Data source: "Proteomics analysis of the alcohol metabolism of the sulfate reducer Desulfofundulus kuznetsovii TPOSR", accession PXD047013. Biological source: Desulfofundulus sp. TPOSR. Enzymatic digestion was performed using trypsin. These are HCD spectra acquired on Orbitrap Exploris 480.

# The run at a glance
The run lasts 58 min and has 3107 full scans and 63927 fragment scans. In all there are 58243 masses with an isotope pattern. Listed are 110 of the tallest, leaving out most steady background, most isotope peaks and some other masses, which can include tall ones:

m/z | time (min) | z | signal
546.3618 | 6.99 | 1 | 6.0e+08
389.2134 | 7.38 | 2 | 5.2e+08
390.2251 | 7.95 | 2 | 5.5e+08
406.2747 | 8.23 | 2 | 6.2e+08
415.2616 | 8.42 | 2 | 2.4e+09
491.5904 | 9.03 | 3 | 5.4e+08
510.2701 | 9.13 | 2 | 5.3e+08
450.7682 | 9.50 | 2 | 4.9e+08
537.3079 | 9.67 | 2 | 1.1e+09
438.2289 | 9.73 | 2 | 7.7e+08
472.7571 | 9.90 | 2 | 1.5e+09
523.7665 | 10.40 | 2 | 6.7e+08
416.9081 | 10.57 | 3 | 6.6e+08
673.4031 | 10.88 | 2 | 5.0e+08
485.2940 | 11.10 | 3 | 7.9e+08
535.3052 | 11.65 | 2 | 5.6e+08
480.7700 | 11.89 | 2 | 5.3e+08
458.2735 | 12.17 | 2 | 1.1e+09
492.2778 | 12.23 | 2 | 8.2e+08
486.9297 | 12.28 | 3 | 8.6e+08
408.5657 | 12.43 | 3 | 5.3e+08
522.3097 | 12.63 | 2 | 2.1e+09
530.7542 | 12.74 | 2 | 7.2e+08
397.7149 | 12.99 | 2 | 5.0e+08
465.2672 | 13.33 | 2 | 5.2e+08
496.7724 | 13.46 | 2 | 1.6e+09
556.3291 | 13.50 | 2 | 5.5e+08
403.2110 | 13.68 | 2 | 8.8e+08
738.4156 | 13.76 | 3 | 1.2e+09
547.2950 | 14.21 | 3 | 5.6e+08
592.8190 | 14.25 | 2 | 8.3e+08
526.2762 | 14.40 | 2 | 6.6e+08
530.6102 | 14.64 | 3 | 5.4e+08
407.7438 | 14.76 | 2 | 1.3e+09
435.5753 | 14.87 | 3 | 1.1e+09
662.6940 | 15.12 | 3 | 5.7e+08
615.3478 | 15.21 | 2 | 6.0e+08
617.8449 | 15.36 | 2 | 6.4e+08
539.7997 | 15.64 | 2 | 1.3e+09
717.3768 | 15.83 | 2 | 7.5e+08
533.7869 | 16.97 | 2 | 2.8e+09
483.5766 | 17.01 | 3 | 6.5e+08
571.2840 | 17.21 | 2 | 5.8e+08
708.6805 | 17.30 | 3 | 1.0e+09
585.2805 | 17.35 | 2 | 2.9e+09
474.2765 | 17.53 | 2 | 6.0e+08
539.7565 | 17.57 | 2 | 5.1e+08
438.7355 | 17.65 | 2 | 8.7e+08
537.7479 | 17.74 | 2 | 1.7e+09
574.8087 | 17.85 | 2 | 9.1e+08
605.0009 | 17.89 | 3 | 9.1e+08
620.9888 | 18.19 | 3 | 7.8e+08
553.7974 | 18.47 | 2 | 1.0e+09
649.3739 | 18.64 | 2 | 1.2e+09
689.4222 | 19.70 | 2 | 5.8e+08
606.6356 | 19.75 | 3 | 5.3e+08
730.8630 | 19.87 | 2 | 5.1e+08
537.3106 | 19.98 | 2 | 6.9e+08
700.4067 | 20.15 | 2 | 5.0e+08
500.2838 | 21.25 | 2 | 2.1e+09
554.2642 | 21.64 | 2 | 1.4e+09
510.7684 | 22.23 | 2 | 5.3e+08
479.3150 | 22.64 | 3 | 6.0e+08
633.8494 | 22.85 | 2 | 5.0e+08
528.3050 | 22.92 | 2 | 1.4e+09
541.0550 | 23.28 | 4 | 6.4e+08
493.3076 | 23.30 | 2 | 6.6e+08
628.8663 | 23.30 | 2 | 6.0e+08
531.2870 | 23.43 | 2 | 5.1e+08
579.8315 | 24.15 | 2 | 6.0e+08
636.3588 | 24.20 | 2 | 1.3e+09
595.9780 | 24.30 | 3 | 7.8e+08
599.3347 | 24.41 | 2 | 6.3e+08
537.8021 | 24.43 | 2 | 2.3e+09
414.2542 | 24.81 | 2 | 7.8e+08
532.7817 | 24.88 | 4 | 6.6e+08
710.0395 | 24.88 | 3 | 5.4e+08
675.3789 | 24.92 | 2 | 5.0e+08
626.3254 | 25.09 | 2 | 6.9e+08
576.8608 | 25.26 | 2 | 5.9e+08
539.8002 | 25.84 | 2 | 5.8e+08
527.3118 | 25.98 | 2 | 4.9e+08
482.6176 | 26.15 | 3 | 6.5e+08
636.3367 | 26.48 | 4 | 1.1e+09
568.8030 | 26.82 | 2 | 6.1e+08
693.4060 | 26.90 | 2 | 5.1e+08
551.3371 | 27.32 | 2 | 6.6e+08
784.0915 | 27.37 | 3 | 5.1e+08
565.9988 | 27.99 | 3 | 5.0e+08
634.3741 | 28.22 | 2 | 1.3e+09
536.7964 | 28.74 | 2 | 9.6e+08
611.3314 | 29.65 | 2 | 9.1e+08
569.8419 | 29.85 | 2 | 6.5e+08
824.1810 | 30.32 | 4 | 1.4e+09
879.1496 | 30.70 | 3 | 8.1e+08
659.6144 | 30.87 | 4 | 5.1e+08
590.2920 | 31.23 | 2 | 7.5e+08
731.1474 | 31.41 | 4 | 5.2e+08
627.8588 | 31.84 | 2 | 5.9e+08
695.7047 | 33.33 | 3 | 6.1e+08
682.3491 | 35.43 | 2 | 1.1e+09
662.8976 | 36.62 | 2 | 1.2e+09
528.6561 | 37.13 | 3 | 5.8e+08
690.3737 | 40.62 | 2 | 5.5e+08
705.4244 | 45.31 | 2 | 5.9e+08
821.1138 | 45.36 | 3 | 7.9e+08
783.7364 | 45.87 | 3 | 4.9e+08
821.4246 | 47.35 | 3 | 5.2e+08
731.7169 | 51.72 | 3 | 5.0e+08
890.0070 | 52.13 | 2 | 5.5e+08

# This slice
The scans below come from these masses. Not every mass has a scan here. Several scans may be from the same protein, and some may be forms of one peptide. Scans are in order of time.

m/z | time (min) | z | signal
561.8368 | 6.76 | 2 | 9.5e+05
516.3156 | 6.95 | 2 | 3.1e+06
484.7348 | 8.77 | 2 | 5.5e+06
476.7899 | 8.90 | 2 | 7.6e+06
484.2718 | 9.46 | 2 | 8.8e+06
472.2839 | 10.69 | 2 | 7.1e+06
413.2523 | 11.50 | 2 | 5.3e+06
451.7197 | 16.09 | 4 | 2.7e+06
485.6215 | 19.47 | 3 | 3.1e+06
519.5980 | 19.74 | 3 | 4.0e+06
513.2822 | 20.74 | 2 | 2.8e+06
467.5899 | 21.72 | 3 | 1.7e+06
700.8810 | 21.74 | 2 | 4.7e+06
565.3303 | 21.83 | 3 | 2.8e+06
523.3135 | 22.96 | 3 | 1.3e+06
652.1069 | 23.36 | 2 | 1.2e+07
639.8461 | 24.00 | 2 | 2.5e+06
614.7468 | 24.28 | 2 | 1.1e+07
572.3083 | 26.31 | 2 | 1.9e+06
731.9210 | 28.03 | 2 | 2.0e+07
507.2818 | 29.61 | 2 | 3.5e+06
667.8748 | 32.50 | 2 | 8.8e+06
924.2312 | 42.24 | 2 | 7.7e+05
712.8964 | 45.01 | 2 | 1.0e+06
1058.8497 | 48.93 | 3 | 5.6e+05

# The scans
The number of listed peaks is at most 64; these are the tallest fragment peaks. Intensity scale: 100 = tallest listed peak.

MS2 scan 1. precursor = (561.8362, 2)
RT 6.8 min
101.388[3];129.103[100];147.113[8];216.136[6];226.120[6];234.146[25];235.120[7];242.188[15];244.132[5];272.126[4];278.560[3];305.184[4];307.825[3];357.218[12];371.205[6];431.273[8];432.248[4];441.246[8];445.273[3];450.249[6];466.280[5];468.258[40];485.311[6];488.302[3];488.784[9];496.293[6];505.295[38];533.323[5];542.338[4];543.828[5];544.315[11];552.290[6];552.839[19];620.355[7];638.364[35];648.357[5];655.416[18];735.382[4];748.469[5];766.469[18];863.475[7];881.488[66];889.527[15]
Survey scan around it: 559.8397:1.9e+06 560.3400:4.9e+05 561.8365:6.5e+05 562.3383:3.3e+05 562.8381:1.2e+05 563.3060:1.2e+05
Peptide call: LKDKGLPHSK (99%)
From: Acyl-CoA dehydrogenase, C-terminal domain (SAMN02745219_00707, A0A1M6CJX3, Desulfofundulus thermosubterraneus)
Peaks accounted for: 129.10: y1-18 | 147.11: y1 | 216.14: y2-18 | 234.15: y2 | 235.12: internal-PH | 242.19: b2 | 244.13: internal-KD | 357.22: b3 | 371.21: y3 | 441.25: y8^2 | 445.27: b8^2 | 450.25: y4-18 | 468.26: y4 | 485.31: b4 | 488.78: b9^2 | 496.29: y9-18^2 | 505.30: y9^2 | 542.34: b5 | 620.36: y6-18 | 638.36: y6 | 655.42: b6 | 863.48: y8-18 | 881.49: y8 | 889.53: b8

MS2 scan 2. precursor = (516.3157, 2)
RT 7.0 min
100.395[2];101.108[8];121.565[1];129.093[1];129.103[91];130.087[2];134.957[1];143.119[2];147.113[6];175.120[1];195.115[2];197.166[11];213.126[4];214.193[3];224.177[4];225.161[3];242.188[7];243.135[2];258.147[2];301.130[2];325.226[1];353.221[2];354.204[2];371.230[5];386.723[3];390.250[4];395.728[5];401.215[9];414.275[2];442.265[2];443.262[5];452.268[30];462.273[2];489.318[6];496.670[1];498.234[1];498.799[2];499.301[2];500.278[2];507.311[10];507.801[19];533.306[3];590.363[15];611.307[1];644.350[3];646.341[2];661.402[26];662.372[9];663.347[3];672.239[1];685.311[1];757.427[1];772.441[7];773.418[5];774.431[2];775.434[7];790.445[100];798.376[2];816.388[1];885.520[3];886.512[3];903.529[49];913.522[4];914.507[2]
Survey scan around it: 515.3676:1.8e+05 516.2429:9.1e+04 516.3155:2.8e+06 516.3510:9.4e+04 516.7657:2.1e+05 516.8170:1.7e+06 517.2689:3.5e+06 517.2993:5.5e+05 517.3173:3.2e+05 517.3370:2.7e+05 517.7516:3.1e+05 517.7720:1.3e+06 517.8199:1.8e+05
Peptide call: KIEATVSRK (99%)
From: Molybdopterin molybdenumtransferase (GFC01_00415, A0A6N7ILB3, Desulfofundulus thermobenzoicus)
Peaks accounted for: 101.11: a1 | 129.10: y1-18 | 130.09: y1-17 | 147.11: y1 | 213.13: b4-17^2 | 214.19: a2 | 224.18: b2-18 | 225.16: b2-17 | 242.19: b2 | 243.14: internal-IE | 353.22: b3-18 | 354.20: b3-17 | 371.23: b3 | 386.72: y7-18^2 | 390.25: y3 | 395.73: y7^2 | 414.28: a4 | 442.27: b4 | 443.26: b8^2 | 452.27: y8^2 | 489.32: y4 | 507.31: precursor-18^2 | 507.80: precursor-17^2 | 590.36: y5 | 661.40: y6 | 772.44: y7-18 | 773.42: y7-17 | 790.45: y7 | 885.52: b8 | 886.51: y8-17 | 903.53: y8

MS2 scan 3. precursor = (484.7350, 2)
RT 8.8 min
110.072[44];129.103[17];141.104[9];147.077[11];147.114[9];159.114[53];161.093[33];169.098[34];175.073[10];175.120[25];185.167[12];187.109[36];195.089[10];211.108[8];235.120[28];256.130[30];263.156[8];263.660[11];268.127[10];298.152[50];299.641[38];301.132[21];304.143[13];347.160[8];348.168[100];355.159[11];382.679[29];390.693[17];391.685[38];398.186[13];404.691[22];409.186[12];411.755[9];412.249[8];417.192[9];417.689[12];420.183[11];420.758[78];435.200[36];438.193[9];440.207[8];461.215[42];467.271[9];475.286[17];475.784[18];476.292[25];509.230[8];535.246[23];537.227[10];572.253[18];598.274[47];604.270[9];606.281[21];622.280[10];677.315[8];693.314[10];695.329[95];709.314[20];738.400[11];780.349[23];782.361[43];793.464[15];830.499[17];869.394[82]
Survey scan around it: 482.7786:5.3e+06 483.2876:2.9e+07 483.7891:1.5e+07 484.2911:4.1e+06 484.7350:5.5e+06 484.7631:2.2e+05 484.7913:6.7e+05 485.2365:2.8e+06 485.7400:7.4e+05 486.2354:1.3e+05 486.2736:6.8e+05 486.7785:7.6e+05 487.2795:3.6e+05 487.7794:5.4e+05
Peptide call: VSSPHYHAA (99%)
From: Molybdopterin molybdenumtransferase (GFC01_00415, A0A6N7ILB3, Desulfofundulus thermobenzoicus)
Peaks accounted for: 110.07: imm H | 147.08: internal-SS-28 | 159.11: a2 | 161.09: y2 | 169.10: b2-18 | 175.07: internal-SS | 187.11: b2 | 235.12: internal-PH | 256.13: b3-18 | 298.15: y3 | 299.64: y5^2 | 301.13: internal-HY | 348.17: y6^2 | 382.68: y7-18^2 | 391.69: y7^2 | 398.19: internal-PHY | 404.69: b7^2 | 409.19: internal-SSPH | 435.20: y8^2 | 438.19: internal-HYH | 440.21: b8^2 | 461.22: y4 | 509.23: internal-HYHA | 535.25: internal-PHYH | 598.27: y5 | 606.28: internal-PHYHA | 695.33: y6 | 782.36: y7 | 869.39: y8

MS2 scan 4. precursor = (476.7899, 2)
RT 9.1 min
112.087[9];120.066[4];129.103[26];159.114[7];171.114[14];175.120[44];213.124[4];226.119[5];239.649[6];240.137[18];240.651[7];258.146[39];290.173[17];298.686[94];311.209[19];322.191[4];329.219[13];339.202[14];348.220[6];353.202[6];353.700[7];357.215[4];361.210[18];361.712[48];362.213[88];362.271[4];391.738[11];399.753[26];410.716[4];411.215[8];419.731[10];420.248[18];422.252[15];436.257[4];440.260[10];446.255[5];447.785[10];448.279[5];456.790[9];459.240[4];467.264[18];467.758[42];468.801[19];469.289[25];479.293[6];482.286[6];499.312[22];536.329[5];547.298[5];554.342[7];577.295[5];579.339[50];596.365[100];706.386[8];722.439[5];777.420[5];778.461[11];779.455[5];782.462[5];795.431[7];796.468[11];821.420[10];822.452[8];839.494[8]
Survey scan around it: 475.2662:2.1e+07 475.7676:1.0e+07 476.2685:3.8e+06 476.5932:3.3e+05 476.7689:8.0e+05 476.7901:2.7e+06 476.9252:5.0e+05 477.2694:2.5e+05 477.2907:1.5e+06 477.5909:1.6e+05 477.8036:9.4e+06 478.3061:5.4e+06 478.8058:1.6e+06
Peptide call: LGSVPPARR (99%)
From: Molybdopterin molybdenumtransferase (GFC01_00415, A0A6N7ILB3, Desulfofundulus thermobenzoicus)
Peaks accounted for: 112.09: imm R-17 | 171.11: b2 | 175.12: y1 | 240.14: b3-18 | 258.15: b3 | 290.17: y5-17^2 | 298.69: y5^2 | 329.22: a4 | 339.20: b4-18 | 348.22: y6^2 | 357.22: b4 | 391.74: y7^2 | 420.25: y8^2 | 422.25: internal-PPAR | 436.26: b5-18 | 482.29: y4-17 | 499.31: y4 | 579.34: y5-17 | 596.37: y5 | 778.46: b8 | 782.46: y7 | 839.49: y8

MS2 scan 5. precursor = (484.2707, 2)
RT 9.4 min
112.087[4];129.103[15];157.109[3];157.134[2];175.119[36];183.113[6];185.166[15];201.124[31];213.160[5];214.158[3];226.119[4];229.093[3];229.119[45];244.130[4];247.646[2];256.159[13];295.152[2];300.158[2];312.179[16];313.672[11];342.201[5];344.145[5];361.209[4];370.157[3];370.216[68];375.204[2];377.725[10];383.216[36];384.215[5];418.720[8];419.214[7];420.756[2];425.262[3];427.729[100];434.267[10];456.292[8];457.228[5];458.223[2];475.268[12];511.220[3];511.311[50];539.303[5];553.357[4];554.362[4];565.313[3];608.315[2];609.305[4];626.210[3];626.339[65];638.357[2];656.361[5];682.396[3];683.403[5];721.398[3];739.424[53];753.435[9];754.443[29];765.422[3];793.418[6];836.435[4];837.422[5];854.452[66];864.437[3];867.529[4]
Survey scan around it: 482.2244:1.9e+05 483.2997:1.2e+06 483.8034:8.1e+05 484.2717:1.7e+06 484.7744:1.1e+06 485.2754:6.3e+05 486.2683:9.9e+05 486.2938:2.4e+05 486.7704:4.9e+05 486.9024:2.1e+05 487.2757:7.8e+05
Peptide call: IDLDKAHR (99%)
From: phosphoenolpyruvate carboxykinase (ATP) (SAMN02745219_01648, A0A1M6G6F9, Desulfofundulus thermosubterraneus)
Peaks accounted for: 112.09: imm R-17 | 157.11: y1-18 | 175.12: y1 | 201.12: a2 | 229.12: b2 | 244.13: internal-DK | 247.65: y4-17^2 | 256.16: y4^2 | 295.15: y2-17 | 312.18: y2 | 313.67: y5^2 | 342.20: b3 | 344.15: internal-DLD | 361.21: y6-18^2 | 370.22: y6^2 | 383.22: y3 | 418.72: y7-18^2 | 419.21: y7-17^2 | 427.73: y7^2 | 457.23: b4 | 475.27: precursor-18^2 | 511.31: y4 | 626.34: y5 | 638.36: b6-18 | 656.36: b6 | 739.42: y6 | 793.42: b7 | 836.44: y7-18 | 837.42: y7-17 | 854.45: y7

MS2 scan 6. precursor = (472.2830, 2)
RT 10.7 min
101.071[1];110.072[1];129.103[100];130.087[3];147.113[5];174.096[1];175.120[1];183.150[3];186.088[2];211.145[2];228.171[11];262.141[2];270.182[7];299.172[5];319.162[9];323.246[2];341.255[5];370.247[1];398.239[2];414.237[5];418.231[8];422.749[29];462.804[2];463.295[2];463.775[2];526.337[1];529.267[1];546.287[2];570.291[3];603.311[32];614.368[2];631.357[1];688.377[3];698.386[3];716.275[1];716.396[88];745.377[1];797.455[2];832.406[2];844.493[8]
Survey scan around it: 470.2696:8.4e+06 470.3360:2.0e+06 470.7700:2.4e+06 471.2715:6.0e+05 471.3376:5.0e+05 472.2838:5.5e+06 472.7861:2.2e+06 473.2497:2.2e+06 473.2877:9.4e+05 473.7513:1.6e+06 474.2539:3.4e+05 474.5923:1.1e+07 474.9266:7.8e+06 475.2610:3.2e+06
Peptide call: VKLGQVGDK (99%)
From: Molybdopterin molybdenumtransferase (GFC01_00415, A0A6N7ILB3, Desulfofundulus thermobenzoicus)
Peaks accounted for: 101.07: imm Q | 129.10: y1-18 | 130.09: y1-17 | 147.11: y1 | 186.09: internal-GQ | 211.15: b2-17 | 228.17: b2 | 262.14: y2 | 299.17: internal-LGQ | 319.16: y3 | 323.25: b3-18 | 341.26: b3 | 398.24: internal-LGQV | 414.24: y8-17^2 | 418.23: y4 | 422.75: y8^2 | 463.78: precursor-17^2 | 526.34: b5 | 529.27: y5-17 | 546.29: y5 | 603.31: y6 | 698.39: y7-18 | 716.40: y7 | 797.46: b8 | 844.49: y8

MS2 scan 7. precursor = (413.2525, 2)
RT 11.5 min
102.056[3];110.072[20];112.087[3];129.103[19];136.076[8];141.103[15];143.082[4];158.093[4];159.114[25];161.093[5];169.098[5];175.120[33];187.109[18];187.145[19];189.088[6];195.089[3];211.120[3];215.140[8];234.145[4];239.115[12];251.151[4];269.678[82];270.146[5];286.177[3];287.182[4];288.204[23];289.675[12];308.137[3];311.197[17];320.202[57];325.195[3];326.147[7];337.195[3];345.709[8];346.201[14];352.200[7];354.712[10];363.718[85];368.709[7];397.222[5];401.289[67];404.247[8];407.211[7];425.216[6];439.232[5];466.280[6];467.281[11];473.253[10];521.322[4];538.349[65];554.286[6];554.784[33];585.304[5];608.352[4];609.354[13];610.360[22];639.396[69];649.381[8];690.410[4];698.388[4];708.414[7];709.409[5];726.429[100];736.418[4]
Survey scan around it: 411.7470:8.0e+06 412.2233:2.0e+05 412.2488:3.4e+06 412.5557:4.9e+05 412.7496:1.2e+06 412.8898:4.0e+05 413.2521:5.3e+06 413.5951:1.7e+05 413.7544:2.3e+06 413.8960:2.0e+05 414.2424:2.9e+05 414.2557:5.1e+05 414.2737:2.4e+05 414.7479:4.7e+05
Peptide call: VSTHILR (99%)
From: phosphoenolpyruvate carboxykinase (ATP) (SAMN02745219_01648, A0A1M6G6F9, Desulfofundulus thermosubterraneus)
Peaks accounted for: 110.07: imm H | 112.09: imm R-17 | 158.09: y1-17 | 159.11: a2 | 161.09: internal-ST-28 | 169.10: b2-18 | 175.12: y1 | 187.11: b2 | 189.09: internal-ST | 211.12: internal-TH-28 | 239.12: internal-TH | 251.15: internal-HI | 269.68: y4^2 | 270.15: b3-18 | 288.20: y2 | 308.14: internal-STH-18 | 311.20: y5-18^2 | 320.20: y5^2 | 326.15: internal-STH | 352.20: internal-THI | 354.71: y6-18^2 | 363.72: y6^2 | 397.22: a4 | 401.29: y3 | 404.25: precursor-18^2 | 425.22: b4 | 439.23: internal-STHI | 521.32: y4-17 | 538.35: y4 | 639.40: y5 | 708.41: y6-18 | 709.41: y6-17 | 726.43: y6

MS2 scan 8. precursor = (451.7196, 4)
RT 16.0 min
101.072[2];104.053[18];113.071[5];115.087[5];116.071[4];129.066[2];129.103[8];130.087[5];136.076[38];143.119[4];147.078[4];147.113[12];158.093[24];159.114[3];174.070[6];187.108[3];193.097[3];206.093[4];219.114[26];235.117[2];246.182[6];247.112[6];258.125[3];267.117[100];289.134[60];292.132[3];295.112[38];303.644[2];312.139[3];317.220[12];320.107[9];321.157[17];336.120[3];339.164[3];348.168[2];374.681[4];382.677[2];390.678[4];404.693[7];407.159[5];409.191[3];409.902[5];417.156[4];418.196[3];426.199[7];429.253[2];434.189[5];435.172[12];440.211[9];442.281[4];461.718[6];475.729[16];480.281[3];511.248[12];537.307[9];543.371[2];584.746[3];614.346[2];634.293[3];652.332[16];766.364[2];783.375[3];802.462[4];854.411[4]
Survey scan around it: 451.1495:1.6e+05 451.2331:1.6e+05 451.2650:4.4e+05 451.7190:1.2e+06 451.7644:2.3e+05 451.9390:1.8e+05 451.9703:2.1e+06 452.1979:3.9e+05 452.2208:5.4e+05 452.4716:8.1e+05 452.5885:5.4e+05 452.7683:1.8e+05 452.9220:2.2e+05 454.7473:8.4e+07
Against scan 3, the neutral mass is about 835.39 Da heavier. Recurring here: scan 3's b2, b7^2 and b8^2.
Peptide call: VSSPHYHAAAMDGYAVK (99%)
From: Molybdopterin molybdenumtransferase (GFC01_00415, A0A6N7ILB3, Desulfofundulus thermobenzoicus)
Peaks accounted for: 104.05: imm M | 129.10: y1-18 | 130.09: y1-17 | 136.08: imm Y | 147.11: y1 | 159.11: y3^2 | 187.11: b2 | 246.18: y2 | 292.13: internal-GYA | 317.22: y3 | 336.12: internal-DGY | 404.69: b7^2 | 407.16: internal-DGYA | 440.21: b8^2 | 475.73: b9^2 | 480.28: y4 | 511.25: b10^2 | 537.31: y5 | 652.33: y6 | 783.38: y7 | 854.41: y8

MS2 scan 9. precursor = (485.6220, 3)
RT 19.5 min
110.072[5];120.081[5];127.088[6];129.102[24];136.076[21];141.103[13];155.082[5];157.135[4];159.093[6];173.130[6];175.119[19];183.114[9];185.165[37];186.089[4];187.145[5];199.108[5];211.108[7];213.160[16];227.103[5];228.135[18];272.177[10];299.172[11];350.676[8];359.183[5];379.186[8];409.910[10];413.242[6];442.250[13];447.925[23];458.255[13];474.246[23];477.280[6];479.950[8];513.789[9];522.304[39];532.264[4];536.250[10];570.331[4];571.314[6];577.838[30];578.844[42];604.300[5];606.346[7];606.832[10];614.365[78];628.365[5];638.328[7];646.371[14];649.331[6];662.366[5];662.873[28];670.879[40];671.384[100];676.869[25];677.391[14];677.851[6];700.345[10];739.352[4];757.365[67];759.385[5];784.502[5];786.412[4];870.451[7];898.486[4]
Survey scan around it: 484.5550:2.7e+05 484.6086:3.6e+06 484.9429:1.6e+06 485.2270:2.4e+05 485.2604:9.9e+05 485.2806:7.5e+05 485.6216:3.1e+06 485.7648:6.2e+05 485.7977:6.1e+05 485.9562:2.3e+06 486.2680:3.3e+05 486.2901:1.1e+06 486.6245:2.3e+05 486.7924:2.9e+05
Peptide call: LNALKEELNRVR (99%)
From: Uncharacterized conserved protein YlxW, UPF0749 family (SAMN02745219_00642, A0A1M6CE50, Desulfofundulus thermosubterraneus)
Peaks accounted for: 175.12: y1 | 186.09: internal-NA | 211.11: b2-17 | 228.14: b2 | 299.17: b3 | 409.91: y10^3 | 447.93: y11^3 | 458.26: y7^2 | 479.95: precursor-17^3 | 513.79: y8-17^2 | 522.30: y8^2 | 570.33: y9-17^2 | 578.84: y9^2 | 614.37: y10^2 | 662.87: y11-17^2 | 671.38: y11^2

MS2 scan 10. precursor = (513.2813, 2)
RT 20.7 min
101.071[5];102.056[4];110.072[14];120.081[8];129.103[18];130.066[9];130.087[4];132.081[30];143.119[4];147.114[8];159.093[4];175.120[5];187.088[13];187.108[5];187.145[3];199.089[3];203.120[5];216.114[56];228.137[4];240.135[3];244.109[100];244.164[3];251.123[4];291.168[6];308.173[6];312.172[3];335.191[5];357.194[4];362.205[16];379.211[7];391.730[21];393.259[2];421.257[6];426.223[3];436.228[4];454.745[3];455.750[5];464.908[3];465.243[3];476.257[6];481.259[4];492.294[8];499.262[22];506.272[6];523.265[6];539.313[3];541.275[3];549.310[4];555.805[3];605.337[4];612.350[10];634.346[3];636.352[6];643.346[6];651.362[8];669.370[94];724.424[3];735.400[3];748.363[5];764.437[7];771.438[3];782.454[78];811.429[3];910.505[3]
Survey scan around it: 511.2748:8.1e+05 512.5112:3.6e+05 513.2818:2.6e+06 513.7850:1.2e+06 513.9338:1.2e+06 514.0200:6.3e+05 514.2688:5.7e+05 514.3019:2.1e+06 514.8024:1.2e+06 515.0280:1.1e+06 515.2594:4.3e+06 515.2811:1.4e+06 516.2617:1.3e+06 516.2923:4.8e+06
Peptide call: GWLGLHAGSK (99%)
From: phosphoenolpyruvate carboxykinase (ATP) (SAMN02745219_01648, A0A1M6G6F9, Desulfofundulus thermosubterraneus)
Peaks accounted for: 110.07: imm H | 129.10: y1-18 | 130.09: y1-17 | 147.11: y1 | 159.09: imm W | 216.11: a2 | 244.11: b2 | 291.17: y3 | 308.17: internal-GLH | 335.19: y7^2 | 357.19: b3 | 362.21: y4 | 379.21: internal-GLHA | 391.73: y8^2 | 421.26: internal-LGLH | 476.26: y9-17^2 | 481.26: y5-18 | 499.26: y5 | 612.35: y6 | 651.36: y7-18 | 669.37: y7 | 735.40: b7 | 764.44: y8-18 | 782.45: y8

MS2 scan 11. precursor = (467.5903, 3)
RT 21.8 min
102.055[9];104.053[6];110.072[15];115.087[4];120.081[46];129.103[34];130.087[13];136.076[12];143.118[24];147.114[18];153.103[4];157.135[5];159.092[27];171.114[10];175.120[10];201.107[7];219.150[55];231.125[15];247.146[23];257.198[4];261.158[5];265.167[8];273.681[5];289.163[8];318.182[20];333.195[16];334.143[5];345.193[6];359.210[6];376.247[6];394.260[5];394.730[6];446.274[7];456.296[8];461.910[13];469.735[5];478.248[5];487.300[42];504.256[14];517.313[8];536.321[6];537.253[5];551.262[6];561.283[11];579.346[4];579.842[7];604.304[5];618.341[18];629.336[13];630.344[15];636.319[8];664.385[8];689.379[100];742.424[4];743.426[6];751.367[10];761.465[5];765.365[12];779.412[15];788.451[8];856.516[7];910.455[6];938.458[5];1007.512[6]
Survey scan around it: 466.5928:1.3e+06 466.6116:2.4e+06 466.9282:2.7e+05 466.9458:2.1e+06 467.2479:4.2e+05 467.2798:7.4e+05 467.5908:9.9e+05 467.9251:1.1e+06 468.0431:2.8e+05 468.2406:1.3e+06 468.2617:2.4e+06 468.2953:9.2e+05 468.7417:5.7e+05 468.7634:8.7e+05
Peptide call: KKHPMDFALWK (99%)
From: Cysteine--tRNA ligase (cysS, A0A1M6G3N2, Desulfofundulus thermosubterraneus)
Peaks accounted for: 104.05: imm M | 110.07: imm H | 120.08: imm F | 129.10: b2^2 | 130.09: y1-17 | 147.11: y1 | 159.09: imm W | 257.20: b2 | 333.20: y2 | 334.14: internal-DFA | 376.25: b3-18 | 394.26: b3 | 446.27: y3 | 461.91: precursor-17^3 | 469.74: b8-17^2 | 478.25: b8^2 | 504.26: y8^2 | 517.31: y4 | 664.39: y5 | 779.41: y6 | 910.46: y7 | 938.46: b8-17 | 1007.51: y8

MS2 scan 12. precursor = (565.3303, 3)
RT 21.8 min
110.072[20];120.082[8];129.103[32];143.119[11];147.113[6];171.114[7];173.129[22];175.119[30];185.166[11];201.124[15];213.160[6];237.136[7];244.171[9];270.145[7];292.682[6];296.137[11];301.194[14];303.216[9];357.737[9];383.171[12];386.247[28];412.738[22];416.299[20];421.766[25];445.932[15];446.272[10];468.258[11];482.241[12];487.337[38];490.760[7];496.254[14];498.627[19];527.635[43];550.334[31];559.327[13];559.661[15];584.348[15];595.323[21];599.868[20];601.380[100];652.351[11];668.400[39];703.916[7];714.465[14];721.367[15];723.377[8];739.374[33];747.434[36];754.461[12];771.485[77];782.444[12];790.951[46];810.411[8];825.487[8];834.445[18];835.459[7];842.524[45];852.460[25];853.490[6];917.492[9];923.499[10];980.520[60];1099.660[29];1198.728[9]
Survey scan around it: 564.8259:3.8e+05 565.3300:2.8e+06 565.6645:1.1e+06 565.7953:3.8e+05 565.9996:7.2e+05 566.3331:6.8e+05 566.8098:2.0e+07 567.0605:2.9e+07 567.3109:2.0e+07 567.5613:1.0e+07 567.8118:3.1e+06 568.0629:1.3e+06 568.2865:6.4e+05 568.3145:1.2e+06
Peptide call: LSSAHVGSLAGLNALKR (99%)
From: Molybdopterin molybdenumtransferase (GFC01_00415, A0A6N7ILB3, Desulfofundulus thermobenzoicus)
Peaks accounted for: 110.07: imm H | 143.12: internal-GL-28 | 171.11: internal-GL | 173.13: a2 | 175.12: y1 | 201.12: b2 | 237.14: internal-HV | 244.17: y4^2 | 270.15: b3-18 | 292.68: y5-17^2 | 296.14: internal-SAH | 301.19: y5^2 | 303.22: y2 | 357.74: y6^2 | 383.17: internal-SSAH | 386.25: y7^2 | 416.30: y3 | 421.77: y8^2 | 468.26: a5 | 487.34: y4 | 490.76: b11^2 | 496.25: b5 | 498.63: y15^3 | 527.64: y16^3 | 550.33: y11^2 | 559.33: precursor-18^3 | 559.66: precursor-17^3 | 584.35: y5-17 | 595.32: b6 | 599.87: y12^2 | 601.38: y5 | 668.40: y13^2 | 703.92: y14^2 | 714.47: y6 | 721.37: b8-18 | 739.37: b8 | 747.43: y15^2 | 754.46: y7-17 | 771.49: y7 | 782.44: y16-17^2 | 790.95: y16^2 | 834.45: b9-18 | 842.52: y8 | 852.46: b9 | 923.50: b10 | 980.52: b11 | 1099.66: y11 | 1198.73: y12

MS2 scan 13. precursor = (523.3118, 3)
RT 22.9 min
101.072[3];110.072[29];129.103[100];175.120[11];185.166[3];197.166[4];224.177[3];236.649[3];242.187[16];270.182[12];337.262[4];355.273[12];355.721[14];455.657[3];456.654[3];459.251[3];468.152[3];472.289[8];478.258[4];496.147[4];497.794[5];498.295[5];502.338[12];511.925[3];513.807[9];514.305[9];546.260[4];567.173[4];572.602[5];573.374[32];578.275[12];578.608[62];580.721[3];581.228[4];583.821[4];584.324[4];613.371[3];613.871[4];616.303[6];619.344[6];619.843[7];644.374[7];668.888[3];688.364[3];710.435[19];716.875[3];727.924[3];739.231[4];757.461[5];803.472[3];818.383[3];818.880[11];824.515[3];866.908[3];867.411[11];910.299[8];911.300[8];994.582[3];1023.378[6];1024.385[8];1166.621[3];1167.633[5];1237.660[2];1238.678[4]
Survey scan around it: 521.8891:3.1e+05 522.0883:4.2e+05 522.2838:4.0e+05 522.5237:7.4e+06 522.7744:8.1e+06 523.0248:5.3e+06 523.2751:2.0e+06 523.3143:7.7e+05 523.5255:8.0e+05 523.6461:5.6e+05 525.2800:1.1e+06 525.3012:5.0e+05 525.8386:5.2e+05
Peptide call: LGQVGDKIIATPISR (90%)
From: Molybdopterin molybdenumtransferase (GFC01_00415, A0A6N7ILB3, Desulfofundulus thermobenzoicus)
Peaks accounted for: 101.07: imm Q | 175.12: y1 | 236.65: y4^2 | 472.29: y4 | 498.30: b10^2 | 644.37: y6 | 727.92: y14^2 | 757.46: y7

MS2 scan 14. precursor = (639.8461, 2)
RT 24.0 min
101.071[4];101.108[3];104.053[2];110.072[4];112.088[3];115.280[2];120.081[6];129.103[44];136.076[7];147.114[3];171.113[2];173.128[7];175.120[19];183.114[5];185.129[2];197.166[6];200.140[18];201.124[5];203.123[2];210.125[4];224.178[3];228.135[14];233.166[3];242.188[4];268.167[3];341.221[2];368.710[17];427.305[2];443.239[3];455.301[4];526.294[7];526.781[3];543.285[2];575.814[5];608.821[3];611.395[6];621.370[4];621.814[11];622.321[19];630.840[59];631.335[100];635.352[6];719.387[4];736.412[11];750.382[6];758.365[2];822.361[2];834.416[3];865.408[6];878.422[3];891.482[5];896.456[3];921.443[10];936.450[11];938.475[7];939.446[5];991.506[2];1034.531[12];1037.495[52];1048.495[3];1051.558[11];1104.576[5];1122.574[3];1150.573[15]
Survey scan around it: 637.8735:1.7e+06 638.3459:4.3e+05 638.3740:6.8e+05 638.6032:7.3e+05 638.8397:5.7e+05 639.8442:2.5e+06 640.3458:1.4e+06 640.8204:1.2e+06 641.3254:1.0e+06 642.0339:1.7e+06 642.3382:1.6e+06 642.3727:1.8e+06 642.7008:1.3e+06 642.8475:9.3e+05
Peptide call: KITADDFEALR (90%); else QVLSDYLRER (5%)
Different peptides fit this precursor.
From: a variant or close relative of Molybdopterin molybdenumtransferase (GFC01_00415, A0A6N7ILB3, Desulfofundulus thermobenzoicus)
Peaks accounted for (best match): 101.11: a1 | 112.09: imm R-17 | 120.08: imm F | 175.12: y1 | 185.13: internal-AL | 224.18: b2-18 | 242.19: b2 | 630.84: precursor-18^2 | 631.34: precursor-17^2 | 635.35: y5 | 750.38: y6 | 865.41: y7 | 936.45: y8 | 1037.50: y9 | 1104.58: b10 | 1150.57: y10

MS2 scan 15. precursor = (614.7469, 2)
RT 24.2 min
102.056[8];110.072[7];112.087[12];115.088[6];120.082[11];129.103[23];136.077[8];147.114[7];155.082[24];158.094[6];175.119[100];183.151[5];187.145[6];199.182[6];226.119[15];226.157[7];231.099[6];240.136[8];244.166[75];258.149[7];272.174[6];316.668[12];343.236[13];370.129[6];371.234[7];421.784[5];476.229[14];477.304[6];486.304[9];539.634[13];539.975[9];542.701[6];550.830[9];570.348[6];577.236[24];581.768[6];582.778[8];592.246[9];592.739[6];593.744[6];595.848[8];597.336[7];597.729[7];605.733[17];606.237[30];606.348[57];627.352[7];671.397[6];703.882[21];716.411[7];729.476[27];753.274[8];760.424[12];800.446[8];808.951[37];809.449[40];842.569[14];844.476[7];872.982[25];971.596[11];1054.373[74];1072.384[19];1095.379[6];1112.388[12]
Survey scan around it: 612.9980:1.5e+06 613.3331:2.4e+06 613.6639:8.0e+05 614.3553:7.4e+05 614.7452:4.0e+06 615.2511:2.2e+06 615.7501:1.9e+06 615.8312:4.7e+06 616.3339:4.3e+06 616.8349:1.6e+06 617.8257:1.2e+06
Peptide call: none found

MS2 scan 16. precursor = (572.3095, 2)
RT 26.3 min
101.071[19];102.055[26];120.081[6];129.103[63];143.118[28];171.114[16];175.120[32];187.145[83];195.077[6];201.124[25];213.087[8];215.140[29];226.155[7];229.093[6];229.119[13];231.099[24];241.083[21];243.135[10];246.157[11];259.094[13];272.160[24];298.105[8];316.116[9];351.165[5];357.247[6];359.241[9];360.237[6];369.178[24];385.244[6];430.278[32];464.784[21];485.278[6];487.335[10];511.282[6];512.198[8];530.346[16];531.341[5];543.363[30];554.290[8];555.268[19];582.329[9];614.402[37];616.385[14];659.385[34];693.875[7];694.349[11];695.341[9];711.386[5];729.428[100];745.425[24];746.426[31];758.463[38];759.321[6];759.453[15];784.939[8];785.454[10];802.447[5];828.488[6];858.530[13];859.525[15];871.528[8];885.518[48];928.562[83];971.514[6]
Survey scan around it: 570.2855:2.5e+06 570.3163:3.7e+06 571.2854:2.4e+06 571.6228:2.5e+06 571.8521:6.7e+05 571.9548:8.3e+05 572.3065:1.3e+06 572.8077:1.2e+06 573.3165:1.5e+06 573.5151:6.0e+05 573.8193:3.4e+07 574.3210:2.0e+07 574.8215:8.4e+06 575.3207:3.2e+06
Peptide call: EEGVDALALAR (99%)
From: Cysteine--tRNA ligase (cysS, A0A1M6G3N2, Desulfofundulus thermosubterraneus)
Peaks accounted for: 102.06: a1 | 175.12: y1 | 231.10: a2 | 241.08: b2-18 | 246.16: y2 | 259.09: b2 | 298.11: b3-18 | 316.12: b3 | 359.24: y3 | 430.28: y4 | 512.20: b5-18 | 543.36: y5 | 614.40: y6 | 729.43: y7 | 885.52: y9

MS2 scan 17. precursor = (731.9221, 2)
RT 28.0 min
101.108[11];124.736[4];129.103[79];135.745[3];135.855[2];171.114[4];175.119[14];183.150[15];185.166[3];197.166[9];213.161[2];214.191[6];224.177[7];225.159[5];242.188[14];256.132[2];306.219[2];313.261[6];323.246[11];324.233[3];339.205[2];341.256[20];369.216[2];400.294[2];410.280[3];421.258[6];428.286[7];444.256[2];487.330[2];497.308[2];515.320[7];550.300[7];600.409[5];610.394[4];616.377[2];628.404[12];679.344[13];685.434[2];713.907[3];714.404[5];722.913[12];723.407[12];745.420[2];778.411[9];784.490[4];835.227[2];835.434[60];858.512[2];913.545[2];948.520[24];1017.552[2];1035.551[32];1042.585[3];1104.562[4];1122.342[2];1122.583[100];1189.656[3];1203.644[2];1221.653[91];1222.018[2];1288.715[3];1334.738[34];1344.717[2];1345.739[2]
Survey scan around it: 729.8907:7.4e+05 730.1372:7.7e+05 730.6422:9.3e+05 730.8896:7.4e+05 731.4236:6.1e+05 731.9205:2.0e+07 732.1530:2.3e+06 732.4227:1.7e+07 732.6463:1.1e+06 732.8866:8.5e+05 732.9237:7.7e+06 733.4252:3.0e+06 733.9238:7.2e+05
Peptide call: KLVSSLGVEEFVR (99%)
From: Molybdopterin molybdenumtransferase (GFC01_00415, A0A6N7ILB3, Desulfofundulus thermobenzoicus)
Peaks accounted for: 101.11: a1 | 171.11: internal-LG | 175.12: y1 | 185.17: internal-LV-28 | 213.16: internal-LV | 214.19: a2 | 224.18: b2-18 | 225.16: b2-17 | 242.19: b2 | 313.26: a3 | 323.25: b3-18 | 324.23: b3-17 | 341.26: b3 | 400.29: a4 | 410.28: b4-18 | 421.26: y3 | 428.29: b4 | 487.33: a5 | 497.31: b5-18 | 515.32: b5 | 550.30: y4 | 600.41: a6 | 610.39: b6-18 | 628.40: b6 | 679.34: y5 | 685.43: b7 | 722.91: precursor-18^2 | 723.41: precursor-17^2 | 778.41: y6 | 784.49: b8 | 835.43: y7 | 913.55: b9 | 948.52: y8 | 1017.55: y9-18 | 1035.55: y9 | 1042.59: b10 | 1104.56: y10-18 | 1122.58: y10 | 1189.66: b11 | 1203.64: y11-18 | 1221.65: y11 | 1288.72: b12 | 1334.74: y12

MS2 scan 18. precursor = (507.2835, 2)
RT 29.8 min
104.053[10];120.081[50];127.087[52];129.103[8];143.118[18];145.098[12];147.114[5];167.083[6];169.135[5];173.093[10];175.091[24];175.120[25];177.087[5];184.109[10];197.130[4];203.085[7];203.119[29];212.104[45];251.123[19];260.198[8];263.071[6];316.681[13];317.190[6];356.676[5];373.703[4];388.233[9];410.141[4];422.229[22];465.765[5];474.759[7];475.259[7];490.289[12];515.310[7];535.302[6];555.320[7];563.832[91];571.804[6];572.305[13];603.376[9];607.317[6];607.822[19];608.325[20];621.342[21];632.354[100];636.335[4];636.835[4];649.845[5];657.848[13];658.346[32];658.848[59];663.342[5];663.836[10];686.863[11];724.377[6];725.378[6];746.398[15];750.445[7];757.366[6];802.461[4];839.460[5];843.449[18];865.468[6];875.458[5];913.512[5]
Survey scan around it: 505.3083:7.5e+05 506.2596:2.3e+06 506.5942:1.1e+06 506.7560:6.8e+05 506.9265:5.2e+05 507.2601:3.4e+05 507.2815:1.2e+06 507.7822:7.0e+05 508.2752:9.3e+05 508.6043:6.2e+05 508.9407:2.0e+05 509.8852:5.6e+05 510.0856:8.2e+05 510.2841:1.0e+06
Peptide call: GLPNPFAAAR (99%)
From: Anthranilate synthase component 2 (SAMN02745219_01207, A0A1M6EIP6, Desulfofundulus thermosubterraneus)
Peaks accounted for: 120.08: imm F | 143.12: a2 | 175.12: y1 | 316.68: y6^2 | 373.70: y7^2 | 388.23: y4 | 422.23: y8^2 | 535.30: y5 | 608.33: b6-18 | 632.35: y6 | 746.40: y7 | 843.45: y8

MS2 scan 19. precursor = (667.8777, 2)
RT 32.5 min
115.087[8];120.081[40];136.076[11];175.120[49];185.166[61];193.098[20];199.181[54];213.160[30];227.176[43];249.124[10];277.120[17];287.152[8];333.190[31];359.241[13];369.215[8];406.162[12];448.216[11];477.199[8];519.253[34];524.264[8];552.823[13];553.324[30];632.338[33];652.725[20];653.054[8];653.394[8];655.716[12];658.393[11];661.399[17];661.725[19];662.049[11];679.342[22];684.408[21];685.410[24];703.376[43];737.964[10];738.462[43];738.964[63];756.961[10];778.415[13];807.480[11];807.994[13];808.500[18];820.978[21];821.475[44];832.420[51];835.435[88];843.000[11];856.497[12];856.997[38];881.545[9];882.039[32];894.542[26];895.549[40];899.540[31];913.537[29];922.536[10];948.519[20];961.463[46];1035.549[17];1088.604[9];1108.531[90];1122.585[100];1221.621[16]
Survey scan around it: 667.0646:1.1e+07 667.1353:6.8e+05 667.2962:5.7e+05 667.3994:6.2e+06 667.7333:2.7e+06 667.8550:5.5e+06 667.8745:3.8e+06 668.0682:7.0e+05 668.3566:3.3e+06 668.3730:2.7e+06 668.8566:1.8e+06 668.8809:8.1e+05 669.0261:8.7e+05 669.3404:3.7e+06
Compared with scan 17, the neutral mass is about 128.09 Da lighter. The peaks in common include that scan's y1, y5, y6, y7, y8, y9 and y10. Moved by the same mass: scan 17's b3 to 213.16 (b2 here).
Peptide call: LVSSLGVEEFVR (90%)
From: Molybdopterin molybdenumtransferase (GFC01_00415, A0A6N7ILB3, Desulfofundulus thermobenzoicus)
Peaks accounted for: 120.08: imm F | 175.12: y1 | 185.17: a2 | 213.16: b2 | 369.22: b4-18 | 406.16: internal-EEF | 679.34: y5 | 778.42: y6 | 835.44: y7 | 948.52: y8 | 1035.55: y9 | 1122.59: y10

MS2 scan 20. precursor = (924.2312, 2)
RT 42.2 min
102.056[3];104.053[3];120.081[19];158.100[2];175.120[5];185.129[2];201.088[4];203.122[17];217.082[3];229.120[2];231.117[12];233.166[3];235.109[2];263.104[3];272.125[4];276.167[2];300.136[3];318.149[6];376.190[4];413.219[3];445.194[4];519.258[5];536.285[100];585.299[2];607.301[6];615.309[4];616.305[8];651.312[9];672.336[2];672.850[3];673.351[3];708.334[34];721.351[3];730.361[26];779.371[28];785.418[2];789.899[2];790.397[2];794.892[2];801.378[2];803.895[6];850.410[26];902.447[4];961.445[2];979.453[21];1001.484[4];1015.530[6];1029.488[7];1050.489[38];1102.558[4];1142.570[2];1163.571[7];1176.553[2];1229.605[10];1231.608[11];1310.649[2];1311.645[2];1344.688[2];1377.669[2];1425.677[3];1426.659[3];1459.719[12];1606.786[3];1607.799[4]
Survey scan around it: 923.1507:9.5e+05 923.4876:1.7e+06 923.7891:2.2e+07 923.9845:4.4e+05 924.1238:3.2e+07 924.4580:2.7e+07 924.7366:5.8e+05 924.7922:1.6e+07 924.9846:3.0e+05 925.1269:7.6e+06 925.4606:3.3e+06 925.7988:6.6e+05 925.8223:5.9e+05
Peptide call: no confident match

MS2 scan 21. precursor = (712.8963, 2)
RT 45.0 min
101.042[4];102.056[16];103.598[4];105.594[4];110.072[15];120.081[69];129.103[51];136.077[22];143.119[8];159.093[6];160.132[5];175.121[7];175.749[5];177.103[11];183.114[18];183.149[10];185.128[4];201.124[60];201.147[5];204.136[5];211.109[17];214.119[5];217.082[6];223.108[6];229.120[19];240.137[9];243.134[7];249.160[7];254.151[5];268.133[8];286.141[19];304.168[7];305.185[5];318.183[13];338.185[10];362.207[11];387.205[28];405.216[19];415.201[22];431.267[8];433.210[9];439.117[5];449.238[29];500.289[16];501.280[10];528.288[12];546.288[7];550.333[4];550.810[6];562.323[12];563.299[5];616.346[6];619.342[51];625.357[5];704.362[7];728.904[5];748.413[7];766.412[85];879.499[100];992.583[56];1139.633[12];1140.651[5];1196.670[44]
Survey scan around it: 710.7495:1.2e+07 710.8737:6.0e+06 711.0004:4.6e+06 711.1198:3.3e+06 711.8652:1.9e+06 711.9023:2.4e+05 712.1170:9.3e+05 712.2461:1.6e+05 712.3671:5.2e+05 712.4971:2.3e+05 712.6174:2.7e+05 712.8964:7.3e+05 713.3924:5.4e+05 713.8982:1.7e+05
Peptide call: EVGFILFGLSGTGK (99%)
From: phosphoenolpyruvate carboxykinase (ATP) (SAMN02745219_01648, A0A1M6G6F9, Desulfofundulus thermosubterraneus)
Peaks accounted for: 102.06: a1 | 120.08: imm F | 129.10: y1-18 | 201.12: a2 | 204.14: y2 | 211.11: b2-18 | 229.12: b2 | 268.13: b3-18 | 286.14: b3 | 304.17: internal-VGF | 305.19: y3 | 318.18: internal-GFI | 362.21: y4 | 405.22: a4 | 415.20: b4-18 | 431.27: internal-GFIL | 433.21: b4 | 449.24: y5 | 528.29: b5-18 | 562.32: y6 | 619.34: y7 | 766.41: y8 | 879.50: y9 | 992.58: y10 | 1196.67: y12

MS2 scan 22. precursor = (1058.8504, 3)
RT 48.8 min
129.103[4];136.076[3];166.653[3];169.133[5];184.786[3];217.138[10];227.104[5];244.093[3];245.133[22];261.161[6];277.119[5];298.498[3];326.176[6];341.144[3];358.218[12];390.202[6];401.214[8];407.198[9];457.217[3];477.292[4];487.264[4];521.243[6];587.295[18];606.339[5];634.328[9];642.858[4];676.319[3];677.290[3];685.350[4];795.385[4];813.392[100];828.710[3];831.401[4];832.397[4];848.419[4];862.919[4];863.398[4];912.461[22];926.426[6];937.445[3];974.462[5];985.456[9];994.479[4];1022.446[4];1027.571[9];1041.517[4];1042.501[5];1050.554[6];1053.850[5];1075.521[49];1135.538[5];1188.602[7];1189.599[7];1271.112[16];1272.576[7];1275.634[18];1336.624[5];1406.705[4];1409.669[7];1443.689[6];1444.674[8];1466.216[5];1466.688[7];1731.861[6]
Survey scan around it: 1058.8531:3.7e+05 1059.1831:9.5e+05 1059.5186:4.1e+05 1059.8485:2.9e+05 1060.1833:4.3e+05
Peptide call: LMLFEPEDPDKKPDLMSIYVPEWPER (90%)
From: phosphoenolpyruvate carboxykinase (ATP) (SAMN02745219_01648, A0A1M6G6F9, Desulfofundulus thermosubterraneus)
Peaks accounted for: 136.08: imm Y | 217.14: a2 | 227.10: internal-EP | 245.13: b2 | 261.16: internal-LF | 277.12: internal-FE | 358.22: b3 | 390.20: internal-LFE | 401.21: y3 | 407.20: y6^2 | 521.24: internal-MLFE | 587.30: y4 | 634.33: b5 | 795.39: y6-18 | 813.39: y6 | 912.46: y7 | 985.46: b17-17^2 | 1041.52: b18-18^2 | 1075.52: y8 | 1188.60: y9 | 1189.60: y9 isotope | 1271.11: y21^2 | 1275.63: y10 | 1731.86: y14

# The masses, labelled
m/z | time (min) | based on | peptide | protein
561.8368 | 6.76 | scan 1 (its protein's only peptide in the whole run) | LKDKGLPHSK | Acyl-CoA dehydrogenase, C-terminal domain (A0A1M6CJX3) (rests on one peptide)
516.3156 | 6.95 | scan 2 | KIEATVSRK | Molybdopterin molybdenumtransferase (A0A6N7ILB3)
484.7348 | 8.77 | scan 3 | VSSPHYHAA | Molybdopterin molybdenumtransferase (A0A6N7ILB3)
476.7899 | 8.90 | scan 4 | LGSVPPARR | Molybdopterin molybdenumtransferase (A0A6N7ILB3)
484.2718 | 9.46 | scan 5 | IDLDKAHR | phosphoenolpyruvate carboxykinase (ATP) (A0A1M6G6F9)
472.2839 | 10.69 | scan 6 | VKLGQVGDK | Molybdopterin molybdenumtransferase (A0A6N7ILB3)
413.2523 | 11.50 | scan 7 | VSTHILR | phosphoenolpyruvate carboxykinase (ATP) (A0A1M6G6F9)
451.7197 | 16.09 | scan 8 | VSSPHYHAAAMDGYAVK | Molybdopterin molybdenumtransferase (A0A6N7ILB3)
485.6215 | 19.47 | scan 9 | LNALKEELNRVR | Uncharacterized conserved protein YlxW, UPF0749 family (A0A1M6CE50)
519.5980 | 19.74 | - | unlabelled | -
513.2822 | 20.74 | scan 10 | GWLGLHAGSK | phosphoenolpyruvate carboxykinase (ATP) (A0A1M6G6F9)
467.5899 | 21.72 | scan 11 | KKHPMDFALWK | cysS
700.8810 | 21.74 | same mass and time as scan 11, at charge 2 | KKHPMDFALWK | cysS
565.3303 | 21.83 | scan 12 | LSSAHVGSLAGLNALKR | Molybdopterin molybdenumtransferase (A0A6N7ILB3)
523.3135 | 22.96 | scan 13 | LGQVGDKIIATPISR | Molybdopterin molybdenumtransferase (A0A6N7ILB3)
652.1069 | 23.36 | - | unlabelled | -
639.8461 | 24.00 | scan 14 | KITADDFEALR | a variant or close relative of Molybdopterin molybdenumtransferase (A0A6N7ILB3)
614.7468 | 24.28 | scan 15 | unlabelled | -
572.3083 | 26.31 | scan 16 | EEGVDALALAR | cysS
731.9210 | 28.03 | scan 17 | KLVSSLGVEEFVR | Molybdopterin molybdenumtransferase (A0A6N7ILB3)
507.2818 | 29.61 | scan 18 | GLPNPFAAAR | Anthranilate synthase component 2 (A0A1M6EIP6)
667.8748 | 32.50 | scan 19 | LVSSLGVEEFVR | Molybdopterin molybdenumtransferase (A0A6N7ILB3)
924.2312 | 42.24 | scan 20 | unlabelled | -
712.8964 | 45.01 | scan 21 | EVGFILFGLSGTGK | phosphoenolpyruvate carboxykinase (ATP) (A0A1M6G6F9)
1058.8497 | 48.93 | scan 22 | LMLFEPEDPDKKPDLMSIYVPEWPER | phosphoenolpyruvate carboxykinase (ATP) (A0A1M6G6F9)

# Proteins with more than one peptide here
- Scans 2, 3, 4, 6, 8, 12, 13, 14, 17 and 19: 10 peptides of Molybdopterin molybdenumtransferase (GFC01_00415, A0A6N7ILB3, Desulfofundulus thermobenzoicus) or of its close relatives.
- Scans 5, 7, 10, 21 and 22: 5 peptides of phosphoenolpyruvate carboxykinase (ATP) (SAMN02745219_01648, A0A1M6G6F9, Desulfofundulus thermosubterraneus). These scans cover residues 123-148, 186-195, 208-221, 323-330 and 431-437 of its 513 residues.
- Scans 11 and 16: 2 peptides of Cysteine--tRNA ligase (cysS, A0A1M6G3N2, Desulfofundulus thermosubterraneus). These scans cover residues 79-89 and 173-183 of its 483 residues.